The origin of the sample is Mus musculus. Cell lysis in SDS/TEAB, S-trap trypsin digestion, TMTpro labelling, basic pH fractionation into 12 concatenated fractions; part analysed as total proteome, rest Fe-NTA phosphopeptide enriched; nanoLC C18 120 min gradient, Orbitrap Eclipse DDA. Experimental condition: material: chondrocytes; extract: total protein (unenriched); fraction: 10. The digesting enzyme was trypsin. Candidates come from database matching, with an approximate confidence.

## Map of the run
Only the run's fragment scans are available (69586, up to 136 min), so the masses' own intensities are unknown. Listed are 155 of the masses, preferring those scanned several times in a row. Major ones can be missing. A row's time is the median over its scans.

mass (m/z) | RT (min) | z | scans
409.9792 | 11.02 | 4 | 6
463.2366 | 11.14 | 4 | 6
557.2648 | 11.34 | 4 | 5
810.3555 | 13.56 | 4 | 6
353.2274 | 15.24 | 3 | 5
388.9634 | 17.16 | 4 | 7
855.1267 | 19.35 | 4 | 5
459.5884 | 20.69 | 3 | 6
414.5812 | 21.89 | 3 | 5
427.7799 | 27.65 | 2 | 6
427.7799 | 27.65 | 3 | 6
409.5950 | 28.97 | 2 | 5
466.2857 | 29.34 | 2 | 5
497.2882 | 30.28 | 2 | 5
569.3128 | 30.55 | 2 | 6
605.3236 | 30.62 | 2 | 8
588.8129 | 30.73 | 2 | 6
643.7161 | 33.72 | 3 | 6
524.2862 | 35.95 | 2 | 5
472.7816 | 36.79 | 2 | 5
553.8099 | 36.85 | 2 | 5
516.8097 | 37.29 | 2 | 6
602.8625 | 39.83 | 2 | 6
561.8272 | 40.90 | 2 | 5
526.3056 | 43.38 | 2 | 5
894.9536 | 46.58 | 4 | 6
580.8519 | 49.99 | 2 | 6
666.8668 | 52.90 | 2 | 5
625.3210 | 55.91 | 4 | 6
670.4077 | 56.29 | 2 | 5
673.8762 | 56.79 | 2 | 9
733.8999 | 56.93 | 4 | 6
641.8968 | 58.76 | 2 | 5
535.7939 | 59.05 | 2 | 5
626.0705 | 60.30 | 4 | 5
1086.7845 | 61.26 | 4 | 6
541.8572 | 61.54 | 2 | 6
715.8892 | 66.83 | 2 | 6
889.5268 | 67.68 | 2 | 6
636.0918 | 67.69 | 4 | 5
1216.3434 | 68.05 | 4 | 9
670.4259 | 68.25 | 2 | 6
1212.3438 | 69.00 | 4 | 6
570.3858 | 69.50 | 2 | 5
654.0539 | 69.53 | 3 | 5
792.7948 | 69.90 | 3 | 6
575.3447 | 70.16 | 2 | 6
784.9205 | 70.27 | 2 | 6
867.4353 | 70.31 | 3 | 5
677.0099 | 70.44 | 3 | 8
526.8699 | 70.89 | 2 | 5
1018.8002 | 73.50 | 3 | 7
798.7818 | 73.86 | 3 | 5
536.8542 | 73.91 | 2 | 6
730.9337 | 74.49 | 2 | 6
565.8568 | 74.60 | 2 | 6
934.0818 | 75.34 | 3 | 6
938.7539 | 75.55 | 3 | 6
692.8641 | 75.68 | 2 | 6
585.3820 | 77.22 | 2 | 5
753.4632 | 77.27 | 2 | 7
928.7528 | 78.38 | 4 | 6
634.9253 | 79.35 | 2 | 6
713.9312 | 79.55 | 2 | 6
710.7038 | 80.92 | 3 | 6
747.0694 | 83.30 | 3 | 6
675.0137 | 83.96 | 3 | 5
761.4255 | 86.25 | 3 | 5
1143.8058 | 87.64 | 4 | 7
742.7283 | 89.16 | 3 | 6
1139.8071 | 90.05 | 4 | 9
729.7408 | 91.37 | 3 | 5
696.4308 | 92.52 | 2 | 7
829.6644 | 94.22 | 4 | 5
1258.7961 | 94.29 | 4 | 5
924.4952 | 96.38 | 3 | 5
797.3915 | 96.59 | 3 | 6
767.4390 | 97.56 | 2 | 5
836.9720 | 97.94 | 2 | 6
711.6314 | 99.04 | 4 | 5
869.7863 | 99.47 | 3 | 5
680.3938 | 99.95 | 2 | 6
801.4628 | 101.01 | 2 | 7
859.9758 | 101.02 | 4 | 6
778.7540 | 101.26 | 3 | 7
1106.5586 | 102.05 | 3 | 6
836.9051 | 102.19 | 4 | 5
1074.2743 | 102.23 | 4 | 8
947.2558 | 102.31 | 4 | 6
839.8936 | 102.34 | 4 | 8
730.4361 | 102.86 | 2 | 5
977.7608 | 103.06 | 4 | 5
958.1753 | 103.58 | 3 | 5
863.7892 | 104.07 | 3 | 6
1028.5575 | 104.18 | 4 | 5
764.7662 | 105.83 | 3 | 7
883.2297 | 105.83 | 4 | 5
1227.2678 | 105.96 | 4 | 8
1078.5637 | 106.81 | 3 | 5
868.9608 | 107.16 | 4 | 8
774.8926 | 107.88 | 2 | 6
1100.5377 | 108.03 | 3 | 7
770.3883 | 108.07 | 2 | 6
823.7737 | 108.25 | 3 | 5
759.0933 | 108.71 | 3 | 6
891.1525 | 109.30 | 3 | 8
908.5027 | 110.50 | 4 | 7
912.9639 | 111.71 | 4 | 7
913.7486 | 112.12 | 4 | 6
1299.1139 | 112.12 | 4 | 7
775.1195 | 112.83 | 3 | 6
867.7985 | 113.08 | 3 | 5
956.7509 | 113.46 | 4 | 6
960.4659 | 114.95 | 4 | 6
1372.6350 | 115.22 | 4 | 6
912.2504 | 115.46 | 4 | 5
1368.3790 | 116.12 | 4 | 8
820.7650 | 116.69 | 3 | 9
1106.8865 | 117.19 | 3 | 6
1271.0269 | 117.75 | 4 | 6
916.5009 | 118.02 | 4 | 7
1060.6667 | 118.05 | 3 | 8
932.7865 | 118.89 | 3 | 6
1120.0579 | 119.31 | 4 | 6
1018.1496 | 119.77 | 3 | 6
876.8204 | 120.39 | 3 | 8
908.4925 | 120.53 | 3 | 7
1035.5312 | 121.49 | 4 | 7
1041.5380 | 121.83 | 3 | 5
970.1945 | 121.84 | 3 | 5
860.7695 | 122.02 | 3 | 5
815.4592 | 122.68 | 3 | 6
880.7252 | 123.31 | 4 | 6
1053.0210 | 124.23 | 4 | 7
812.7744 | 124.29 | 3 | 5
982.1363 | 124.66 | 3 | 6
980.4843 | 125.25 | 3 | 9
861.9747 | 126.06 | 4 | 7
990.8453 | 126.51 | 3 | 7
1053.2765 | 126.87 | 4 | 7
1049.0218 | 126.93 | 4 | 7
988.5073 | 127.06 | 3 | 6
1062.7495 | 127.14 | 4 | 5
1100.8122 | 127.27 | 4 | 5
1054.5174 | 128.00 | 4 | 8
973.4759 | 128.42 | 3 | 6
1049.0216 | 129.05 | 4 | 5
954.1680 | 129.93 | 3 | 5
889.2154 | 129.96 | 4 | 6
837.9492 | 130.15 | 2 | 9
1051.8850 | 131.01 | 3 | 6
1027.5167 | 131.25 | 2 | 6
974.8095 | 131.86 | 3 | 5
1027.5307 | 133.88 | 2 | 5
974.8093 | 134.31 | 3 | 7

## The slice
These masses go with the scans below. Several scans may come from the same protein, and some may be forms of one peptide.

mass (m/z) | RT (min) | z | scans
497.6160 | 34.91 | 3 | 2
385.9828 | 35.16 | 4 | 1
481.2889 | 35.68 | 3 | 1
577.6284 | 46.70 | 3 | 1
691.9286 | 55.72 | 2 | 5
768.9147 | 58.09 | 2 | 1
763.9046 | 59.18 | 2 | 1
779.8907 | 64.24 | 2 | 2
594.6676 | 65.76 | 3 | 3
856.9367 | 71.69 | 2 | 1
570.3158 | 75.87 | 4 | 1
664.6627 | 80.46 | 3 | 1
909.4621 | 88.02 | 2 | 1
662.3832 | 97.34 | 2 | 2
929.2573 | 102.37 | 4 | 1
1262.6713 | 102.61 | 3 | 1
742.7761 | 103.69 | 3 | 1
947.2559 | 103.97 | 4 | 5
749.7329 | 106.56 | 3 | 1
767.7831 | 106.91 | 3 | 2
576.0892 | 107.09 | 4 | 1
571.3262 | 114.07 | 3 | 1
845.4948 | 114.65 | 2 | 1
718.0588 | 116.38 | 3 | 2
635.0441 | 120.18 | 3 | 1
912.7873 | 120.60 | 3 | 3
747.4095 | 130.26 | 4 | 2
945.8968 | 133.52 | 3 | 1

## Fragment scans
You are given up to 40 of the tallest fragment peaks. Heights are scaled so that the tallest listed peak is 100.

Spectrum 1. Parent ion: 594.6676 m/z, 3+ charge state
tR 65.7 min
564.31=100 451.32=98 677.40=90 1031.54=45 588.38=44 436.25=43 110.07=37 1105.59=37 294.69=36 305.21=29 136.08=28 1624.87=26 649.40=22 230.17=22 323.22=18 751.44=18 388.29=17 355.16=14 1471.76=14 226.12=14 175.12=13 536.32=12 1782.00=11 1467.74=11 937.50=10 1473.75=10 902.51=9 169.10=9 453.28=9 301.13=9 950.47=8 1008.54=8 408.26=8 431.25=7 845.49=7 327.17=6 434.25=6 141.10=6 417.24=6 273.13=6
Peaks accounted for:
imm H	110.07
imm Y	136.08
PA-CO internal	141.10
PA internal	169.10
PAG internal	226.12
YH-CO internal	273.13
y2²⁺	294.69
YH internal	301.13
tag ion	305.21
PAGE internal	355.16
a1	408.26
b1	436.25
y1	451.32
a2	536.32
b2	564.31
y2	588.38
a3	649.40
b3	677.40
y3	751.44
b5	845.49
b6	902.51
y5	937.50
y6	1008.54
b7	1031.54
y7	1105.59
Best candidate: (tmtpro)-MQLPAGEYHK(tmtpro) - high

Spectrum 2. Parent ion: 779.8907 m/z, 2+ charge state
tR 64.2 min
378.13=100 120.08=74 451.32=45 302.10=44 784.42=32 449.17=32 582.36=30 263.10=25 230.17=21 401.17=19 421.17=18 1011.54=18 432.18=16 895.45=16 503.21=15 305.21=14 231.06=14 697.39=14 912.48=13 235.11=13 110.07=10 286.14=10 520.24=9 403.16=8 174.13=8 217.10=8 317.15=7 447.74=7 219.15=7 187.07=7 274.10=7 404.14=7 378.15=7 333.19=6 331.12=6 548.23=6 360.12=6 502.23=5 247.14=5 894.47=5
Peaks accounted for:
imm F	120.08
DA internal	187.07
DD internal	231.06
a2	235.11
b2	263.10
DAV internal	286.14
DDA internal	302.10
tag ion	305.21
QSD internal	331.12
b3-H2O	360.12
b3	378.13
DDAV internal	401.17
a4	421.17
y5-H2O²⁺	447.74
b4	449.17
y1	451.32
a5	520.24
b5	548.23
y2	582.36
y3	697.39
y4	784.42
y5-H2O	894.47
y5-NH3	895.45
y5	912.48
y6	1011.54
Best candidate: FDDAVVQSDMK(tmtpro) - high

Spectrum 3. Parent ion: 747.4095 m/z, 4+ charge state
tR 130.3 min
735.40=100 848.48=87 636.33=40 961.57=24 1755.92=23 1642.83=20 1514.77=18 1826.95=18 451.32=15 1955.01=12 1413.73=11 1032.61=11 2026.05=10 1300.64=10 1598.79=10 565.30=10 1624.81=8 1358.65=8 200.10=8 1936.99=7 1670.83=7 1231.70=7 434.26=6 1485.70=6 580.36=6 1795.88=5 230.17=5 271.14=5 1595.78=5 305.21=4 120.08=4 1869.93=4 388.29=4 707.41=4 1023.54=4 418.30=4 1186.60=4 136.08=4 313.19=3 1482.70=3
Peaks accounted for:
imm Y	136.08
AQ internal	200.10
AQA internal	271.14
tag ion	305.21
IAQ internal	313.19
b1	434.26
y1	451.32
b2	565.30
y2	580.36
b3	636.33
a4	707.41
b4	735.40
b5	848.48
b6	961.57
y6	1023.54
b7	1032.61
y7	1186.60
b9	1231.70
y8	1300.64
y9	1413.73
y10	1514.77
y11-H2O	1624.81
y11	1642.83
y12	1755.92
y13	1826.95
y14-H2O	1936.99
y14	1955.01
y15	2026.05
Best candidate: (tmtpro)-EMAVLIAQALQTINYGRDDEK(tmtpro) - high

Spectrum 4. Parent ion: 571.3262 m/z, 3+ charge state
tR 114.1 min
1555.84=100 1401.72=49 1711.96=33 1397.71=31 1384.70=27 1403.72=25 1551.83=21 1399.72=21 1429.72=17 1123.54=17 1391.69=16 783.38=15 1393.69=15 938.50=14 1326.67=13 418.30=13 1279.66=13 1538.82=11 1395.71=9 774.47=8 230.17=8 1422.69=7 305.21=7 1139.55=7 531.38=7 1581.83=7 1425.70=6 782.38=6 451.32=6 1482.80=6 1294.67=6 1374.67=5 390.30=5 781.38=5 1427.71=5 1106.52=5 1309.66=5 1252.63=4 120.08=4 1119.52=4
Peaks accounted for: no assignments
Best candidate: none found

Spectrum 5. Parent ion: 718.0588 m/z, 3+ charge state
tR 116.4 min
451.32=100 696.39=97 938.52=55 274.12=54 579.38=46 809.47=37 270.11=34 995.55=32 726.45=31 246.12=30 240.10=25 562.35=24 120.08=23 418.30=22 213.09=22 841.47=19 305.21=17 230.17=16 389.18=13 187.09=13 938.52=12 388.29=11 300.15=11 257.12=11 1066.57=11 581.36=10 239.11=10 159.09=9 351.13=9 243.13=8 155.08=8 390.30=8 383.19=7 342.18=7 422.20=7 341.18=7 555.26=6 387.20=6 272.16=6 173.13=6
Peaks accounted for:
imm F	120.08
GP internal	155.08
imm W	159.09
PD internal	213.09
IE internal	243.13
a2	246.12
GPD internal	270.11
GLT internal	272.16
b2	274.12
IEG internal	300.15
tag ion	305.21
IGPD internal	383.19
b3	387.20
y1	451.32
b5-H2O	555.26
y2-NH3	562.35
y2	579.38
y3	726.45
y4	841.47
y5	938.52
y6	995.55
Best candidate: SWIEGLTGLSIGPDFQK(tmtpro) - high

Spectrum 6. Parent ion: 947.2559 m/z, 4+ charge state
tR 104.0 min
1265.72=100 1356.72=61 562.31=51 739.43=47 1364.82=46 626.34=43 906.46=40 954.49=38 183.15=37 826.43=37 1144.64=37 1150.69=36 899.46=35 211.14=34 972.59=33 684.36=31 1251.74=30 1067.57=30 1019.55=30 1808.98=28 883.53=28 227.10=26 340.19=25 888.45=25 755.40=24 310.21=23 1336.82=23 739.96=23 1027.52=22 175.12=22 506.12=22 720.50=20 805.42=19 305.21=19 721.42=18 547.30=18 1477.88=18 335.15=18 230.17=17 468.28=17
Peaks accounted for:
y1	175.12
tag ion	305.21
IVP internal	310.21
PEI internal	340.19
b1	468.28
b3	626.34
y3	720.50
b4-H2O	721.42
b4	739.43
b5	899.46
y5	972.59
b6	1027.52
y7	1144.64
y9	1356.72
y13	1808.98
Best candidate: (tmtpro)-YASIC(cam)QQN(deam)GIVPIVEPEILPDGDHDLK(tmtpro)R - fairly high

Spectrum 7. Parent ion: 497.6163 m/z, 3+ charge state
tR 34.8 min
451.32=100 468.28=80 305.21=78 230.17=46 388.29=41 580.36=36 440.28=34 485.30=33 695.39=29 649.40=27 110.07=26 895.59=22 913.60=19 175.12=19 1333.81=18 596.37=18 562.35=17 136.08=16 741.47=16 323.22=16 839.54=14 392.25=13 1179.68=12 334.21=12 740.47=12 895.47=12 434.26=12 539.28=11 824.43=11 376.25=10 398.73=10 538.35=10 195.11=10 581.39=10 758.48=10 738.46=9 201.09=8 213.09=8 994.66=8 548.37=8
Peaks accounted for:
imm Y	136.08
tag ion	305.21
b3²⁺	334.21
b4²⁺	398.73
y1	451.32
y2-H2O	562.35
y2	580.36
b2	596.37
b3-H2O	649.40
y3	695.39
y4	824.43
y5	895.47
Best candidate: YK(tmtpro)AEDEK(tmtpro) - high

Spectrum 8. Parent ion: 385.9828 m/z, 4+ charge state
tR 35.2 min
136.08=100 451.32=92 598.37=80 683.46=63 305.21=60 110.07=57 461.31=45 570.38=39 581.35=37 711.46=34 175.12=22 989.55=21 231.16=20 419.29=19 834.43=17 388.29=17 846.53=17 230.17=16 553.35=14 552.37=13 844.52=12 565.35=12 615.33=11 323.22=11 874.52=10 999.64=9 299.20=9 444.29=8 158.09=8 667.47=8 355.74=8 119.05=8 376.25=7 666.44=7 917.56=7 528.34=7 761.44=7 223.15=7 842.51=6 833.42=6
Peaks accounted for:
imm H	110.07
imm Y	136.08
b1²⁺	231.16
tag ion	305.21
y1	451.32
b1	461.31
y2	552.37
a2	570.38
b2-NH3	581.35
b2	598.37
a3	683.46
b3	711.46
a4	846.53
b4	874.52
b5	989.55
Best candidate: (tmtpro)-RHIYDTK(tmtpro) - high

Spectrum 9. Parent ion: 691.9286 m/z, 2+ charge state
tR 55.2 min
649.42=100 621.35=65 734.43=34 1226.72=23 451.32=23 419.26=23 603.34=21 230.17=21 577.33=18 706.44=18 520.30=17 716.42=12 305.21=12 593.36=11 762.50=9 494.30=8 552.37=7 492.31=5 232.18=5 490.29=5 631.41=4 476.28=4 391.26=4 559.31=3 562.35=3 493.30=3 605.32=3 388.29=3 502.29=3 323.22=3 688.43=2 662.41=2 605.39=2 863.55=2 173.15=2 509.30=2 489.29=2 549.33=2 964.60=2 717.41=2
Peaks accounted for:
tag ion	305.21
a1	391.26
b1	419.26
y1	451.32
a2	492.31
b2-H2O	502.29
b2	520.30
y2	552.37
a3	593.36
b3-H2O	603.34
b3	621.35
y3-H2O	631.41
y3	649.42
a4	706.44
b4-H2O	716.42
b4-NH3	717.41
b4	734.43
y4	762.50
y5	863.55
y6	964.60
Best candidate: (tmtpro)-NTTIPTK(tmtpro) - high

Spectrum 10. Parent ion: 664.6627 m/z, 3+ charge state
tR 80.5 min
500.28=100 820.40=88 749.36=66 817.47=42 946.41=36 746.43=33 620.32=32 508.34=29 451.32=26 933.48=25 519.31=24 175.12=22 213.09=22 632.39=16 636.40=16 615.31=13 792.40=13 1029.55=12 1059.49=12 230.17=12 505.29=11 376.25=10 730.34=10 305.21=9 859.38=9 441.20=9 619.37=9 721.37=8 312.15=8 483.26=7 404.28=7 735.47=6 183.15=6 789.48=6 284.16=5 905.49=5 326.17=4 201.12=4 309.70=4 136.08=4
Peaks accounted for:
y1	175.12
LS internal	201.12
DP internal	213.09
tag ion	305.21
DPI internal	326.17
b1	376.25
DDPI internal	441.20
y4-NH3	483.26
y4	500.28
b2	505.29
y5	615.31
b3	620.32
a4	721.37
y6	730.34
b4	749.36
a5	792.40
b5	820.40
y7	859.38
a6	905.49
b6	933.48
y8	946.41
y9	1059.49
Best candidate: (tmtpro)-AEDEALLSEDDPIDR - high

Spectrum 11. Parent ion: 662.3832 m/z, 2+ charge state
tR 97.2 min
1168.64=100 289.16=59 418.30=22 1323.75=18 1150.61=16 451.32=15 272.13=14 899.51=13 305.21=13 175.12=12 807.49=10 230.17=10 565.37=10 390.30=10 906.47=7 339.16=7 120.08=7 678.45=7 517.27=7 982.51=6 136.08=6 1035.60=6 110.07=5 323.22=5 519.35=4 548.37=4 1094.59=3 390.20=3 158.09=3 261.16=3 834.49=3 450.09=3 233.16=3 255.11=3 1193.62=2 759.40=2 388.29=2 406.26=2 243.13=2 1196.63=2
Peaks accounted for:
imm F	120.08
y1-NH3	158.09
y1	175.12
FL-CO internal	233.16
LE internal	243.13
FL internal	261.16
y2-NH3	272.13
y2	289.16
tag ion	305.21
FLE internal	390.20
a1	390.30
b1	418.30
y4	517.27
b2	565.37
b3	678.45
y6	759.40
b4	807.49
y7	906.47
b6	1035.60
p	1323.75
Best candidate: (tmtpro)-IFLEIDNR - high

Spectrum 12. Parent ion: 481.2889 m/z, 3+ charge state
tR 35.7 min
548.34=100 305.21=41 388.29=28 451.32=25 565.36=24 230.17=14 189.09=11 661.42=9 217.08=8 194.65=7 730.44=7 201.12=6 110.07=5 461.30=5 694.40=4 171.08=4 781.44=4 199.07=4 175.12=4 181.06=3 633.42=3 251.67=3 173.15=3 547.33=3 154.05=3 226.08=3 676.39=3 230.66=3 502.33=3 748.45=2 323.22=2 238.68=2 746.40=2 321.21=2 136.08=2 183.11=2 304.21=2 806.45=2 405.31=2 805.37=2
Peaks accounted for:
IS-H2O internal	183.11
SE-CO internal	189.09
SE-H2O internal	199.07
IS internal	201.12
SE internal	217.08
tag ion	305.21
a1	405.31
y1	451.32
b2	548.34
y2	565.36
a3	633.42
b3	661.42
y3-H2O	676.39
y3	694.40
b4-H2O	730.44
b4	748.45
y4	781.44
Best candidate: K(tmtpro)DISENK(tmtpro) - fairly high

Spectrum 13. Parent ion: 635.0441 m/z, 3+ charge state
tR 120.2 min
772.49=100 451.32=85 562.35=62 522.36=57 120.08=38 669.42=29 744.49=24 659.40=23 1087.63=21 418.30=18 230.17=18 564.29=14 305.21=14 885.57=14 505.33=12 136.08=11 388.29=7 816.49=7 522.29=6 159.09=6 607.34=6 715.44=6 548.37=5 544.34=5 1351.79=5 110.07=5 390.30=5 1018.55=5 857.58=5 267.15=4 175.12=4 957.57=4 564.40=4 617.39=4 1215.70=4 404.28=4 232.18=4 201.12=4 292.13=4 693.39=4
Peaks accounted for:
imm F	120.08
IS internal	201.12
tag ion	305.21
a1	390.30
b1	418.30
y1	451.32
b2	505.33
y2	522.36
b3-H2O	544.34
b3	562.35
b4	659.40
y3	669.42
a5	744.49
b5	772.49
y4	816.49
a6	857.58
b6	885.57
y6	1018.55
b8	1087.63
Best candidate: (tmtpro)-LSGPLISDFFAK(tmtpro) - high

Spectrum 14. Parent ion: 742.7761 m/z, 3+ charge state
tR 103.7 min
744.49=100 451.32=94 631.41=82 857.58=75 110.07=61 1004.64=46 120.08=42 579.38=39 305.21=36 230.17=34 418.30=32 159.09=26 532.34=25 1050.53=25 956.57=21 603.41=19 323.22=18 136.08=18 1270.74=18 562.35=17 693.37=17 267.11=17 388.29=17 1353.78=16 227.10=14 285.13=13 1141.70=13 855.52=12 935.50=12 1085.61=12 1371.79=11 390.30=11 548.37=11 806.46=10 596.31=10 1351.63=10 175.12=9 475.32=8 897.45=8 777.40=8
Peaks accounted for:
imm H	110.07
imm F	120.08
imm Y	136.08
HE internal	267.11
FH internal	285.13
tag ion	305.21
a1	390.30
b1	418.30
y1	451.32
b2	475.32
b3	532.34
y2-NH3	562.35
y2	579.38
a4	603.41
b4	631.41
b5	744.49
y4	855.52
b6	857.58
y5	956.57
b7	1004.64
y6	1085.61
b8	1141.70
b9	1270.74
b10-H2O	1353.78
b10	1371.79
Best candidate: (tmtpro)-IGGVILFHETLYQK(tmtpro) - high

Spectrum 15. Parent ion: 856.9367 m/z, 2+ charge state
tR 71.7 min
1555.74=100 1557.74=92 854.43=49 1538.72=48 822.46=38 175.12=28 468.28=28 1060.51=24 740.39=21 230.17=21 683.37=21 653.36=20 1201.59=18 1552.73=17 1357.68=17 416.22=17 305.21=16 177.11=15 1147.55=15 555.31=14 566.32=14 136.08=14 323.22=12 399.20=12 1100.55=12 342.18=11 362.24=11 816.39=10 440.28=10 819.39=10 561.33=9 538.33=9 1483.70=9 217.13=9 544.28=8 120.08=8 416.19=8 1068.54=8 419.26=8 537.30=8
Peaks accounted for:
imm F	120.08
y1	175.12
tag ion	305.21
y3-NH3	342.18
b1	362.24
y4-NH3	399.20
PFGN internal	416.19
y4	416.22
b2	419.26
a3	538.33
y5	544.28
b3	566.32
b4	653.36
y8	816.39
y10	1060.51
b8	1068.54
y11	1147.55
Best candidate: (tmtpro)-GGFSPFGNTQGPSR - high

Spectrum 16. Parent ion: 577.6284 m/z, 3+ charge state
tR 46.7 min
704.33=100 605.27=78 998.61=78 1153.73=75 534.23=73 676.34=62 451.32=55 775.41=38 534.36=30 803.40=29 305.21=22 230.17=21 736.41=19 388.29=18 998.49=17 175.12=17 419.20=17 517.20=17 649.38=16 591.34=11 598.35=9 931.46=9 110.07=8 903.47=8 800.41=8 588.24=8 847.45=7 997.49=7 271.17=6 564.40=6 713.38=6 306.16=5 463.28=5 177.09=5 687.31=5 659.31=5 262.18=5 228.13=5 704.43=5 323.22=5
Peaks accounted for:
VQ internal	228.13
tag ion	305.21
b3	419.20
y1	451.32
b4-NH3	517.20
b4	534.23
y2-CH4SO	534.36
b5-NH3	588.24
y2	598.35
b5	605.27
y3-CH4SO	649.38
a6	676.34
b6-NH3	687.31
b6	704.33
y3	713.38
y4-CH4SO	736.41
a7	775.41
y4	800.41
b7	803.40
a8	903.47
b8	931.46
Best candidate: RFDDAVVQSDM(ox)K(tmtpro) - high

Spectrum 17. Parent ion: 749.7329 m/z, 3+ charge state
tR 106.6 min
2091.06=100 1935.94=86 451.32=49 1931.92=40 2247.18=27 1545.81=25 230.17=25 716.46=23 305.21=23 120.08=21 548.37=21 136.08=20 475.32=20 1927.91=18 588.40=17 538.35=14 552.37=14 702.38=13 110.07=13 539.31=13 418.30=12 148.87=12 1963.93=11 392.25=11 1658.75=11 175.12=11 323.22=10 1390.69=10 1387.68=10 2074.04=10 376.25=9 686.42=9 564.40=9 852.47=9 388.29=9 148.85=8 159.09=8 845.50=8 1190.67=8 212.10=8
Peaks accounted for:
imm F	120.08
imm Y	136.08
tag ion	305.21
b1	392.25
y1	451.32
b2	539.31
y2	552.37
b3	702.38
y11	1545.81
p	2247.18
Best candidate: (tmtpro)-SFYPEEVSSMVLTK(tmtpro) plus a sodium ion in place of a proton (+21.982 Da), site not determined - low

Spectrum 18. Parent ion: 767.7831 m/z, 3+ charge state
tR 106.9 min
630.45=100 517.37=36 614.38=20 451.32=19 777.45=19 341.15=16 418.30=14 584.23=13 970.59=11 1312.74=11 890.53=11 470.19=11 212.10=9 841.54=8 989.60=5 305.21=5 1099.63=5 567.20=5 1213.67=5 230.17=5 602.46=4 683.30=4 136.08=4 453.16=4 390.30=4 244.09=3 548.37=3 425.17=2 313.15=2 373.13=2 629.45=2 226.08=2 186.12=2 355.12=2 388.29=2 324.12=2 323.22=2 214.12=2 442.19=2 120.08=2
Peaks accounted for:
imm Y	136.08
NV-CO internal	186.12
PN internal	212.10
NV internal	214.12
NE-H2O internal	226.08
NE internal	244.09
tag ion	305.21
PNE internal	341.15
NEE-H2O internal	355.12
NEE internal	373.13
a1	390.30
b1	418.30
y1	451.32
PNEE internal	470.19
b2	517.37
PNEEN internal	584.23
a3	602.46
y2	614.38
b3	630.45
PNEENV internal	683.30
y3	777.45
b5	841.54
y4	890.53
b6	970.59
y5	989.60
b7	1099.63
b8	1213.67
b9	1312.74
Best candidate: (tmtpro)-IVIPNEENVVIYYK(tmtpro) - high

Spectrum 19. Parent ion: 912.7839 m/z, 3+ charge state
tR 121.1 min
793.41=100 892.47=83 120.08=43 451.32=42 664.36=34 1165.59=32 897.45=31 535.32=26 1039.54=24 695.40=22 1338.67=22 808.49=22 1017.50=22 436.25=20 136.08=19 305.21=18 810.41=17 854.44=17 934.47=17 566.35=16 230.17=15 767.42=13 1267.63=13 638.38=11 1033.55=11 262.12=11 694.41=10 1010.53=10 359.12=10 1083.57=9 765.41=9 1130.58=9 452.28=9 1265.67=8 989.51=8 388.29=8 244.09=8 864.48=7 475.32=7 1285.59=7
Peaks accounted for:
imm F	120.08
FN internal	262.12
tag ion	305.21
b1	436.25
y1	451.32
b2	535.32
y2	566.35
b3	664.36
a4	765.41
b4	793.41
y4	810.41
a5	864.48
b5	892.47
y5	897.45
y6	1010.53
b6	1039.54
b8	1267.63
y8	1285.59
b9	1338.67
Best candidate: (tmtpro)-MVEEVFNNAIDC(cam)LSDEDK(tmtpro) - high
Likely co-fragmented peptide: (tmtpro)-FIEC(cam)YIAEQNMVSIAVGC(cam)ATR, 3+, precursor 912.79. Ions: b3 694.41, b4 854.44, y9 934.47, b5 1017.50, y10 1033.55, b6 1130.58

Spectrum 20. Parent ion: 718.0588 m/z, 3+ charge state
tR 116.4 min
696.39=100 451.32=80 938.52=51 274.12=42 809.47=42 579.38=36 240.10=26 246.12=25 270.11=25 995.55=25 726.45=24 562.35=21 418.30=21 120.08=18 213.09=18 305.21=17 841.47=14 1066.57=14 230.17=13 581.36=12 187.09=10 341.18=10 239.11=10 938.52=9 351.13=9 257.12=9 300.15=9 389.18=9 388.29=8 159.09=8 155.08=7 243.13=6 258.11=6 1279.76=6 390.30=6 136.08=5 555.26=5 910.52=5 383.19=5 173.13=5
Same precursor as scan 5 and at about the same time. The peaks in common include that scan's b2, y1, y2, y3, y4, y5 and y6.
Peaks accounted for:
imm F	120.08
imm W	159.09
a2	246.12
GPD internal	270.11
b2	274.12
IEG internal	300.15
tag ion	305.21
IGPD internal	383.19
y1	451.32
b5-H2O	555.26
y2-NH3	562.35
y2	579.38
y3	726.45
y4	841.47
y5	938.52
y6	995.55
Best candidate: SWIEGLTGLSIGPDFQK(tmtpro) - fairly high

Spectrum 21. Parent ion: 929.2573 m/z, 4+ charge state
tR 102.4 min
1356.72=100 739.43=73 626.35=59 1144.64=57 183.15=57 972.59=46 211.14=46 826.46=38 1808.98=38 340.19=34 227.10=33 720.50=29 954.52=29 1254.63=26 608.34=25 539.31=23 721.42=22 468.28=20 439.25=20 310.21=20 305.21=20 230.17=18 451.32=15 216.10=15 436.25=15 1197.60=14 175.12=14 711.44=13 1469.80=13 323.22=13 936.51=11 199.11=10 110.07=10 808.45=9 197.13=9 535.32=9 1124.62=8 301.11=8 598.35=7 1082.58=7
Peaks accounted for:
imm H	110.07
y1	175.12
PI-CO internal	183.15
VP internal	197.13
EP-CO internal	199.11
PI internal	211.14
EP internal	227.10
tag ion	305.21
IVP internal	310.21
PIVE internal	439.25
b1	468.28
b2	539.31
a3	598.35
b3-H2O	608.34
b3	626.35
a4	711.44
y3	720.50
b4-H2O	721.42
b4	739.43
y5	972.59
y27³⁺	1082.58
y7	1144.64
y9	1356.72
y10	1469.80
Best candidate: (tmtpro)-YASIC(cam)QQNGIVPIVEPGILPDGDHDLK(tmtpro)R via the M+1 peak - fairly high

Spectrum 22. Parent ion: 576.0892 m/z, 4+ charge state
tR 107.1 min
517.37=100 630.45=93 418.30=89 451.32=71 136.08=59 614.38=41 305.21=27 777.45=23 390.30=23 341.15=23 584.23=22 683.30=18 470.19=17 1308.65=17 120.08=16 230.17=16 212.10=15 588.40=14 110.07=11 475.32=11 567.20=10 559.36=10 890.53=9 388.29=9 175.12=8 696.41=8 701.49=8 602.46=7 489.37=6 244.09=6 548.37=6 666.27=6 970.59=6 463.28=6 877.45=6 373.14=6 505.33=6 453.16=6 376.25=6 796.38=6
Same neutral mass as scan 18, at another charge and at about the same time. Recurring here: scan 18's b1, b2, b3, b6, y1, y2, y3 and y4.
Peaks accounted for:
imm Y	136.08
PN internal	212.10
NE internal	244.09
tag ion	305.21
PNE internal	341.15
NEE internal	373.14
a1	390.30
b1	418.30
y1	451.32
PNEE internal	470.19
a2	489.37
b2	517.37
PNEEN internal	584.23
a3	602.46
y2	614.38
b3	630.45
PNEENV internal	683.30
y3	777.45
y4	890.53
b6	970.59
Best candidate: (tmtpro)-IVIPNEENVVIYYK(tmtpro) - high

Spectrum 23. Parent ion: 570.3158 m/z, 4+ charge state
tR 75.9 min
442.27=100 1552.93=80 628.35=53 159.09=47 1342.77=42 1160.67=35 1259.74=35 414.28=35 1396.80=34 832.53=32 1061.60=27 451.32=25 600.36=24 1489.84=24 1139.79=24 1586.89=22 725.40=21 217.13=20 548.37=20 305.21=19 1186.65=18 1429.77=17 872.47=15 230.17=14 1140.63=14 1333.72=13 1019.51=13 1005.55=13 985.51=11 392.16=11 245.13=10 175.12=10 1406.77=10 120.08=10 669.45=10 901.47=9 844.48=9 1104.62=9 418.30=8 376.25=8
Peaks accounted for:
imm F	120.08
imm W	159.09
PF-CO internal	217.13
PF internal	245.13
tag ion	305.21
PFM(ox) internal	392.16
a1	414.28
b1	442.27
y1	451.32
y2	548.37
a2	600.36
b2	628.35
b3	725.40
y5	832.53
a4	844.48
b4	872.47
b5	1019.51
y7	1061.60
y8	1160.67
y9	1259.74
y10-CH4SO	1342.77
y10	1406.77
y11-CH4SO	1489.84
y12-CH4SO	1586.89
Best candidate: (tmtpro)-HWPFM(ox)VVNDAGRPK(tmtpro) - high

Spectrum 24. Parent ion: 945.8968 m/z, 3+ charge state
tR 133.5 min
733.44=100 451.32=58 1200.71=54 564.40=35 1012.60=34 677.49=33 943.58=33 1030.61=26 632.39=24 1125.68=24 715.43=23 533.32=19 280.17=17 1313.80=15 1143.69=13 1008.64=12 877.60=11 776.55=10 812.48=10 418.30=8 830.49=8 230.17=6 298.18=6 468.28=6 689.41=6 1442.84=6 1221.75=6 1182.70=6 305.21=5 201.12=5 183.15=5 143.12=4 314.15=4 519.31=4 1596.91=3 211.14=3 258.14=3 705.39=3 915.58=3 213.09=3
Peaks accounted for:
PL-CO internal	183.15
VT internal	201.12
PL internal	211.14
SLG internal	258.14
VTP-H2O internal	280.17
VTP internal	298.18
tag ion	305.21
b1	418.30
y1	451.32
PLSLG internal	468.28
b2	533.32
y2	564.40
b3	632.39
y3	677.49
b4-H2O	715.43
b4	733.44
y4	776.55
b5-H2O	812.48
b5	830.49
y5	877.60
a6	915.58
b6	943.58
y6	1008.64
b7-H2O	1012.60
b7	1030.61
b8-H2O	1125.68
b8	1143.69
b9-H2O	1182.70
b9	1200.71
y9	1221.75
b10	1313.80
b11	1442.84
b13-H2O	1596.91
Best candidate: (tmtpro)-LDVTPLSLGIETAGGVMTVLIK(tmtpro) - high

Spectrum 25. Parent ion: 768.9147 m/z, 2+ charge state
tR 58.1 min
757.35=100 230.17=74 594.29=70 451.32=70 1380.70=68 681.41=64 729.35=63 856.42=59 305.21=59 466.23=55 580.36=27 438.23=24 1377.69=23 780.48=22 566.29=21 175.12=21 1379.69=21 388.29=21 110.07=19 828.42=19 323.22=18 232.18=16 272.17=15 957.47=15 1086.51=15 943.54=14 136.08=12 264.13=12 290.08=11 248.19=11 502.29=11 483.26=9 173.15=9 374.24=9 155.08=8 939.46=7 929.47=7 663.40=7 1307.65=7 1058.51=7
Peaks accounted for:
imm Y	136.08
tag ion	305.21
y1	451.32
a2	566.29
y2	580.36
b2	594.29
y3-H2O	663.40
y3	681.41
a3	729.35
b3	757.35
y4	780.48
a4	828.42
b4	856.42
a5	929.47
b5-H2O	939.46
y5	943.54
b5	957.47
a6	1058.51
b6	1086.51
Best candidate: (tmtpro)-C(cam)Q(deam)YVTEK(tmtpro) - high

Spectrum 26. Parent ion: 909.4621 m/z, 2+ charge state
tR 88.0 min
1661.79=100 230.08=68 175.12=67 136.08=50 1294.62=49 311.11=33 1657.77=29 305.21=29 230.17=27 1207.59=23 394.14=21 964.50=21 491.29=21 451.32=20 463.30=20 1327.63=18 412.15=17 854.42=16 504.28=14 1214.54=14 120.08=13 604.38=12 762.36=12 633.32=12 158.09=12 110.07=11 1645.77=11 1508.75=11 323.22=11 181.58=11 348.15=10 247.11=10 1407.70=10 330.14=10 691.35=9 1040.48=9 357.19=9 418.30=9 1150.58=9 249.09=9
Peaks accounted for:
imm Y	136.08
y1-NH3	158.09
y1	175.12
tag ion	305.21
a1	463.30
b1	491.29
b2	604.38
y6	691.35
y7	854.42
b6	964.50
y9	1040.48
y11	1214.54
y12	1327.63
Best candidate: (tmtpro)-WISSGEYIQMSGR - high

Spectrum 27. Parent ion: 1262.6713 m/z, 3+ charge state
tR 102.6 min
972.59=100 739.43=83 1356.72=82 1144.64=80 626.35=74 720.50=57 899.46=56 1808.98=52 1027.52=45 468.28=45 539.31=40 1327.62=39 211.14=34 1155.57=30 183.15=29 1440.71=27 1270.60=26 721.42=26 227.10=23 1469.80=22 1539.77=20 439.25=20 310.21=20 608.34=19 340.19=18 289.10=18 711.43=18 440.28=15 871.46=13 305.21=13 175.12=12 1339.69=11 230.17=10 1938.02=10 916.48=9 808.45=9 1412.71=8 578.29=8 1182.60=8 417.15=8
Same neutral mass as scan 6, in a different charge state. Shared peaks include that scan's b5, b6, y1, y3, y5, y7, y9 and y13.
Peaks accounted for:
y1	175.12
PI-CO internal	183.15
PI internal	211.14
EP internal	227.10
C(cam)Q internal	289.10
tag ion	305.21
IVP internal	310.21
PEI internal	340.19
C(cam)QQ internal	417.15
PIVE internal	439.25
a1	440.28
b1	468.28
b2	539.31
b3-H2O	608.34
b3	626.35
a4	711.43
y3	720.50
b4-H2O	721.42
b4	739.43
a5	871.46
b5	899.46
y5	972.59
b6	1027.52
y7	1144.64
b7	1155.57
b8	1270.60
b9	1327.62
y9-NH3	1339.69
y9	1356.72
a10	1412.71
b10	1440.71
y10	1469.80
b11	1539.77
y13	1808.98
y14	1938.02
Best candidate: (tmtpro)-YASIC(cam)QQN(deam)GIVPIVEPEILPDGDHDLK(tmtpro)R - high

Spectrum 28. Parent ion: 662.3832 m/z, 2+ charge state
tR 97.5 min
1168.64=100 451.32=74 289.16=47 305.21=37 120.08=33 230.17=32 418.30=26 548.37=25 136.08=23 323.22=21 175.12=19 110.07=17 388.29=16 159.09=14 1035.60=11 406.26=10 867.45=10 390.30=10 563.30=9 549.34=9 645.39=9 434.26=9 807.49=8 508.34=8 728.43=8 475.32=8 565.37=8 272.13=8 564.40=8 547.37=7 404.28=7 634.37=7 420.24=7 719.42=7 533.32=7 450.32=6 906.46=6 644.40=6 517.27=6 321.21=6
The same precursor as scan 11 and at about the same time. Recurring here: scan 11's b1, b2, b4, b6, y1, y2, y4 and y7.
Peaks accounted for:
imm F	120.08
y1	175.12
y2-NH3	272.13
y2	289.16
tag ion	305.21
a1	390.30
b1	418.30
y4	517.27
b2	565.37
b4	807.49
y7	906.46
b6	1035.60
Best candidate: (tmtpro)-IFLEIDNR - high

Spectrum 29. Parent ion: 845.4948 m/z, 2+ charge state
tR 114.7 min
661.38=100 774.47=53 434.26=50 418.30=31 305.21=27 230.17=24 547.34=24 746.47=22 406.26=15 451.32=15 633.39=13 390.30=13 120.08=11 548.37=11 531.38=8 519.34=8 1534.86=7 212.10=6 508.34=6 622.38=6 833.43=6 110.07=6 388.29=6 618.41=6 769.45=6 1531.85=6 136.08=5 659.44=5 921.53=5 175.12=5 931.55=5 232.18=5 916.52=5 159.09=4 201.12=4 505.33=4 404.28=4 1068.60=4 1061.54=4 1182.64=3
Peaks accounted for:
imm F	120.08
tag ion	305.21
a1	390.30
b1	418.30
y1	451.32
y2	508.34
b2	531.38
y3	622.38
b3	659.44
a4	746.47
y4	769.45
b4	774.47
y5	916.52
b5	921.53
b6	1068.60
b7	1182.64
Best candidate: (tmtpro)-LLQDFFNGK(tmtpro) - high

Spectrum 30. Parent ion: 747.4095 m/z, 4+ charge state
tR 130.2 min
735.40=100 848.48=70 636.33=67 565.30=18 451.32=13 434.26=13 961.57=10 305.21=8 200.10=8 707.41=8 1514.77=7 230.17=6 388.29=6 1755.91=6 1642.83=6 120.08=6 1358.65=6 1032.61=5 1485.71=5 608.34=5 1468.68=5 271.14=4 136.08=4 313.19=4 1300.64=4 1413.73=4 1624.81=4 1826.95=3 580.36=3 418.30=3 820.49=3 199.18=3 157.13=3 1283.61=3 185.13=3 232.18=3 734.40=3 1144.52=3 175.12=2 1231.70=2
Same precursor as scan 3 and at about the same time. Recurring here: that scan's y1, y2, y8, y9, y10, y11, y12 and y13.
Peaks accounted for:
imm Y	136.08
IA-CO internal	157.13
IA internal	185.13
AQ internal	200.10
AQA internal	271.14
tag ion	305.21
IAQ internal	313.19
b1	434.26
y1	451.32
b2	565.30
y2	580.36
a3	608.34
b3	636.33
a4	707.41
b4	735.40
a5	820.49
b5	848.48
b6	961.57
b7	1032.61
b9	1231.70
y8-NH3	1283.61
y8	1300.64
y9	1413.73
y10	1514.77
y11-H2O	1624.81
y11	1642.83
y12	1755.91
y13	1826.95
Best candidate: (tmtpro)-EMAVLIAQALQTINYGRDDEK(tmtpro) - high

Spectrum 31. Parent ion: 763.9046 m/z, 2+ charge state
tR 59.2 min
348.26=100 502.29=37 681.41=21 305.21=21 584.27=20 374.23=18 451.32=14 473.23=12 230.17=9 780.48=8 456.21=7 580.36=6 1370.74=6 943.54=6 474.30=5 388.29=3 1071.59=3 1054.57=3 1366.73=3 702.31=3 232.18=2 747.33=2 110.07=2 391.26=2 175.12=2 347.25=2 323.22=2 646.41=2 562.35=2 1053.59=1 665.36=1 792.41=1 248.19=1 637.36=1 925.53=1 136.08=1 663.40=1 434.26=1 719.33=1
Compared with scan 25, this peptide measures about 10.02 Da lighter. Recurring here: that scan's y1, y2, y3, y4 and y5. Shifted by that mass: scan 25's b2 to 584.27, b3 to 747.33.
Peaks accounted for:
imm Y	136.08
tag ion	305.21
y1	451.32
b1	456.21
y2-H2O	562.35
y2	580.36
b2	584.27
y3-H2O	663.40
y3	681.41
a3	719.33
b3	747.33
y4	780.48
y5-H2O	925.53
y5	943.54
y6-H2O	1053.59
y6-NH3	1054.57
y6	1071.59
Best candidate: (tmtpro)-C(triox)QYVTEK(tmtpro) - fairly high

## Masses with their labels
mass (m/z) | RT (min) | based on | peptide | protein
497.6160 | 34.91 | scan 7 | YK(tmtpro)AEDEK(tmtpro) | Hspa8
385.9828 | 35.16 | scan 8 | (tmtpro)-RHIYDTK(tmtpro) | Cnn2
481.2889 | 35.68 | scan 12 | K(tmtpro)DISENK(tmtpro) | Hspa8
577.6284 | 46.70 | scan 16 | RFDDAVVQSDM(ox)K(tmtpro) | Hspa8
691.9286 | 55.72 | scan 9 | (tmtpro)-NTTIPTK(tmtpro) | Hspa8 (or a close relative)
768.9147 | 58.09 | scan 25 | (tmtpro)-C(cam)Q(deam)YVTEK(tmtpro) | Aldoa (or a close relative)
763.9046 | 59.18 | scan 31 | (tmtpro)-C(triox)QYVTEK(tmtpro) | Aldoa (or a close relative)
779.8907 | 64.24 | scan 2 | FDDAVVQSDMK(tmtpro) | Hspa8
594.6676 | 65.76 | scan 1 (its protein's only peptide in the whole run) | (tmtpro)-MQLPAGEYHK(tmtpro) | Ggcx (rests on one peptide)
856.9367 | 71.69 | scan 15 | (tmtpro)-GGFSPFGNTQGPSR | Rab3gap2
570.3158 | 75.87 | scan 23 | (tmtpro)-HWPFM(ox)VVNDAGRPK(tmtpro) | Hspa8
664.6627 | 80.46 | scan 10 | (tmtpro)-AEDEALLSEDDPIDR | Notch2
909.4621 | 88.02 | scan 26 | (tmtpro)-WISSGEYIQMSGR | Mtrex
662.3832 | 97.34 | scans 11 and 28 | (tmtpro)-IFLEIDNR | Notch2
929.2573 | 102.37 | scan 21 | (tmtpro)-YASIC(cam)QQNGIVPIVEPGILPDGDHDLK(tmtpro)R via the M+1 peak | a variant or close relative of Aldoa
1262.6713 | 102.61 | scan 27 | (tmtpro)-YASIC(cam)QQN(deam)GIVPIVEPEILPDGDHDLK(tmtpro)R | Aldoa (or a close relative)
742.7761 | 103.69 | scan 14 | (tmtpro)-IGGVILFHETLYQK(tmtpro) | Aldoa (or a close relative)
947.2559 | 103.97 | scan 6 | (tmtpro)-YASIC(cam)QQN(deam)GIVPIVEPEILPDGDHDLK(tmtpro)R | Aldoa (or a close relative)
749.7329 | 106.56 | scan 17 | (tmtpro)-SFYPEEVSSMVLTK(tmtpro) with a sodium ion in place of a proton (+21.982 Da); the site is not settled (only a guess) | Hspa8, if the peptide is right
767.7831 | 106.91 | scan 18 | (tmtpro)-IVIPNEENVVIYYK(tmtpro) | Mtrex
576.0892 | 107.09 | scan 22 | (tmtpro)-IVIPNEENVVIYYK(tmtpro) | Mtrex
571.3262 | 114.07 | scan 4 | no label | -
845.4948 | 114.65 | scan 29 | (tmtpro)-LLQDFFNGK(tmtpro) | Hspa8 (or a close relative)
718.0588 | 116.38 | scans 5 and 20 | SWIEGLTGLSIGPDFQK(tmtpro) | Cnn2
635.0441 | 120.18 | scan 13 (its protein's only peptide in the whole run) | (tmtpro)-LSGPLISDFFAK(tmtpro) | Cdkn1c (rests on one peptide)
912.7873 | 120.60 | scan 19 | (tmtpro)-MVEEVFNNAIDC(cam)LSDEDK(tmtpro) | Mtrex
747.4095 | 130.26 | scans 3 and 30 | (tmtpro)-EMAVLIAQALQTINYGRDDEK(tmtpro) | Impa2
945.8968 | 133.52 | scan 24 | (tmtpro)-LDVTPLSLGIETAGGVMTVLIK(tmtpro) | Hspa8

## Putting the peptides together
- Scans 2, 7, 9, 12, 16, 23, 24 and 29: 8 peptides of Heat shock cognate 71 kDa protein (Hspa8, P63017). These scans cover residues 77-102, 251-257, 349-357, 394-415, 417-423 and 525-531 of its 646 residues. 2 of the peptides could also come from a close relative. Scan 17 may belong here too.
- Scans 5, 8 and 20: 2 peptides of Calponin-2 (Cnn2, Q08093). These scans cover residues 36-52 and 228-234 of its 305 residues.
- Scans 6, 14, 21, 25, 27 and 31: 4 peptides of Fructose-bisphosphate aldolase A (Aldoa, P05064) or of its close relatives.
- Scans 10, 11 and 28: 2 peptides of Neurogenic locus notch homolog protein 2 (Notch2, O35516). These scans cover residues 1625-1632 and 1773-1787 of its 2473 residues.
- Scans 18, 19, 22 and 26: 3 peptides of Exosome RNA helicase MTR4 (Mtrex, Q9CZU3). These scans cover residues 417-434, 509-521 and 613-626 of its 1040 residues.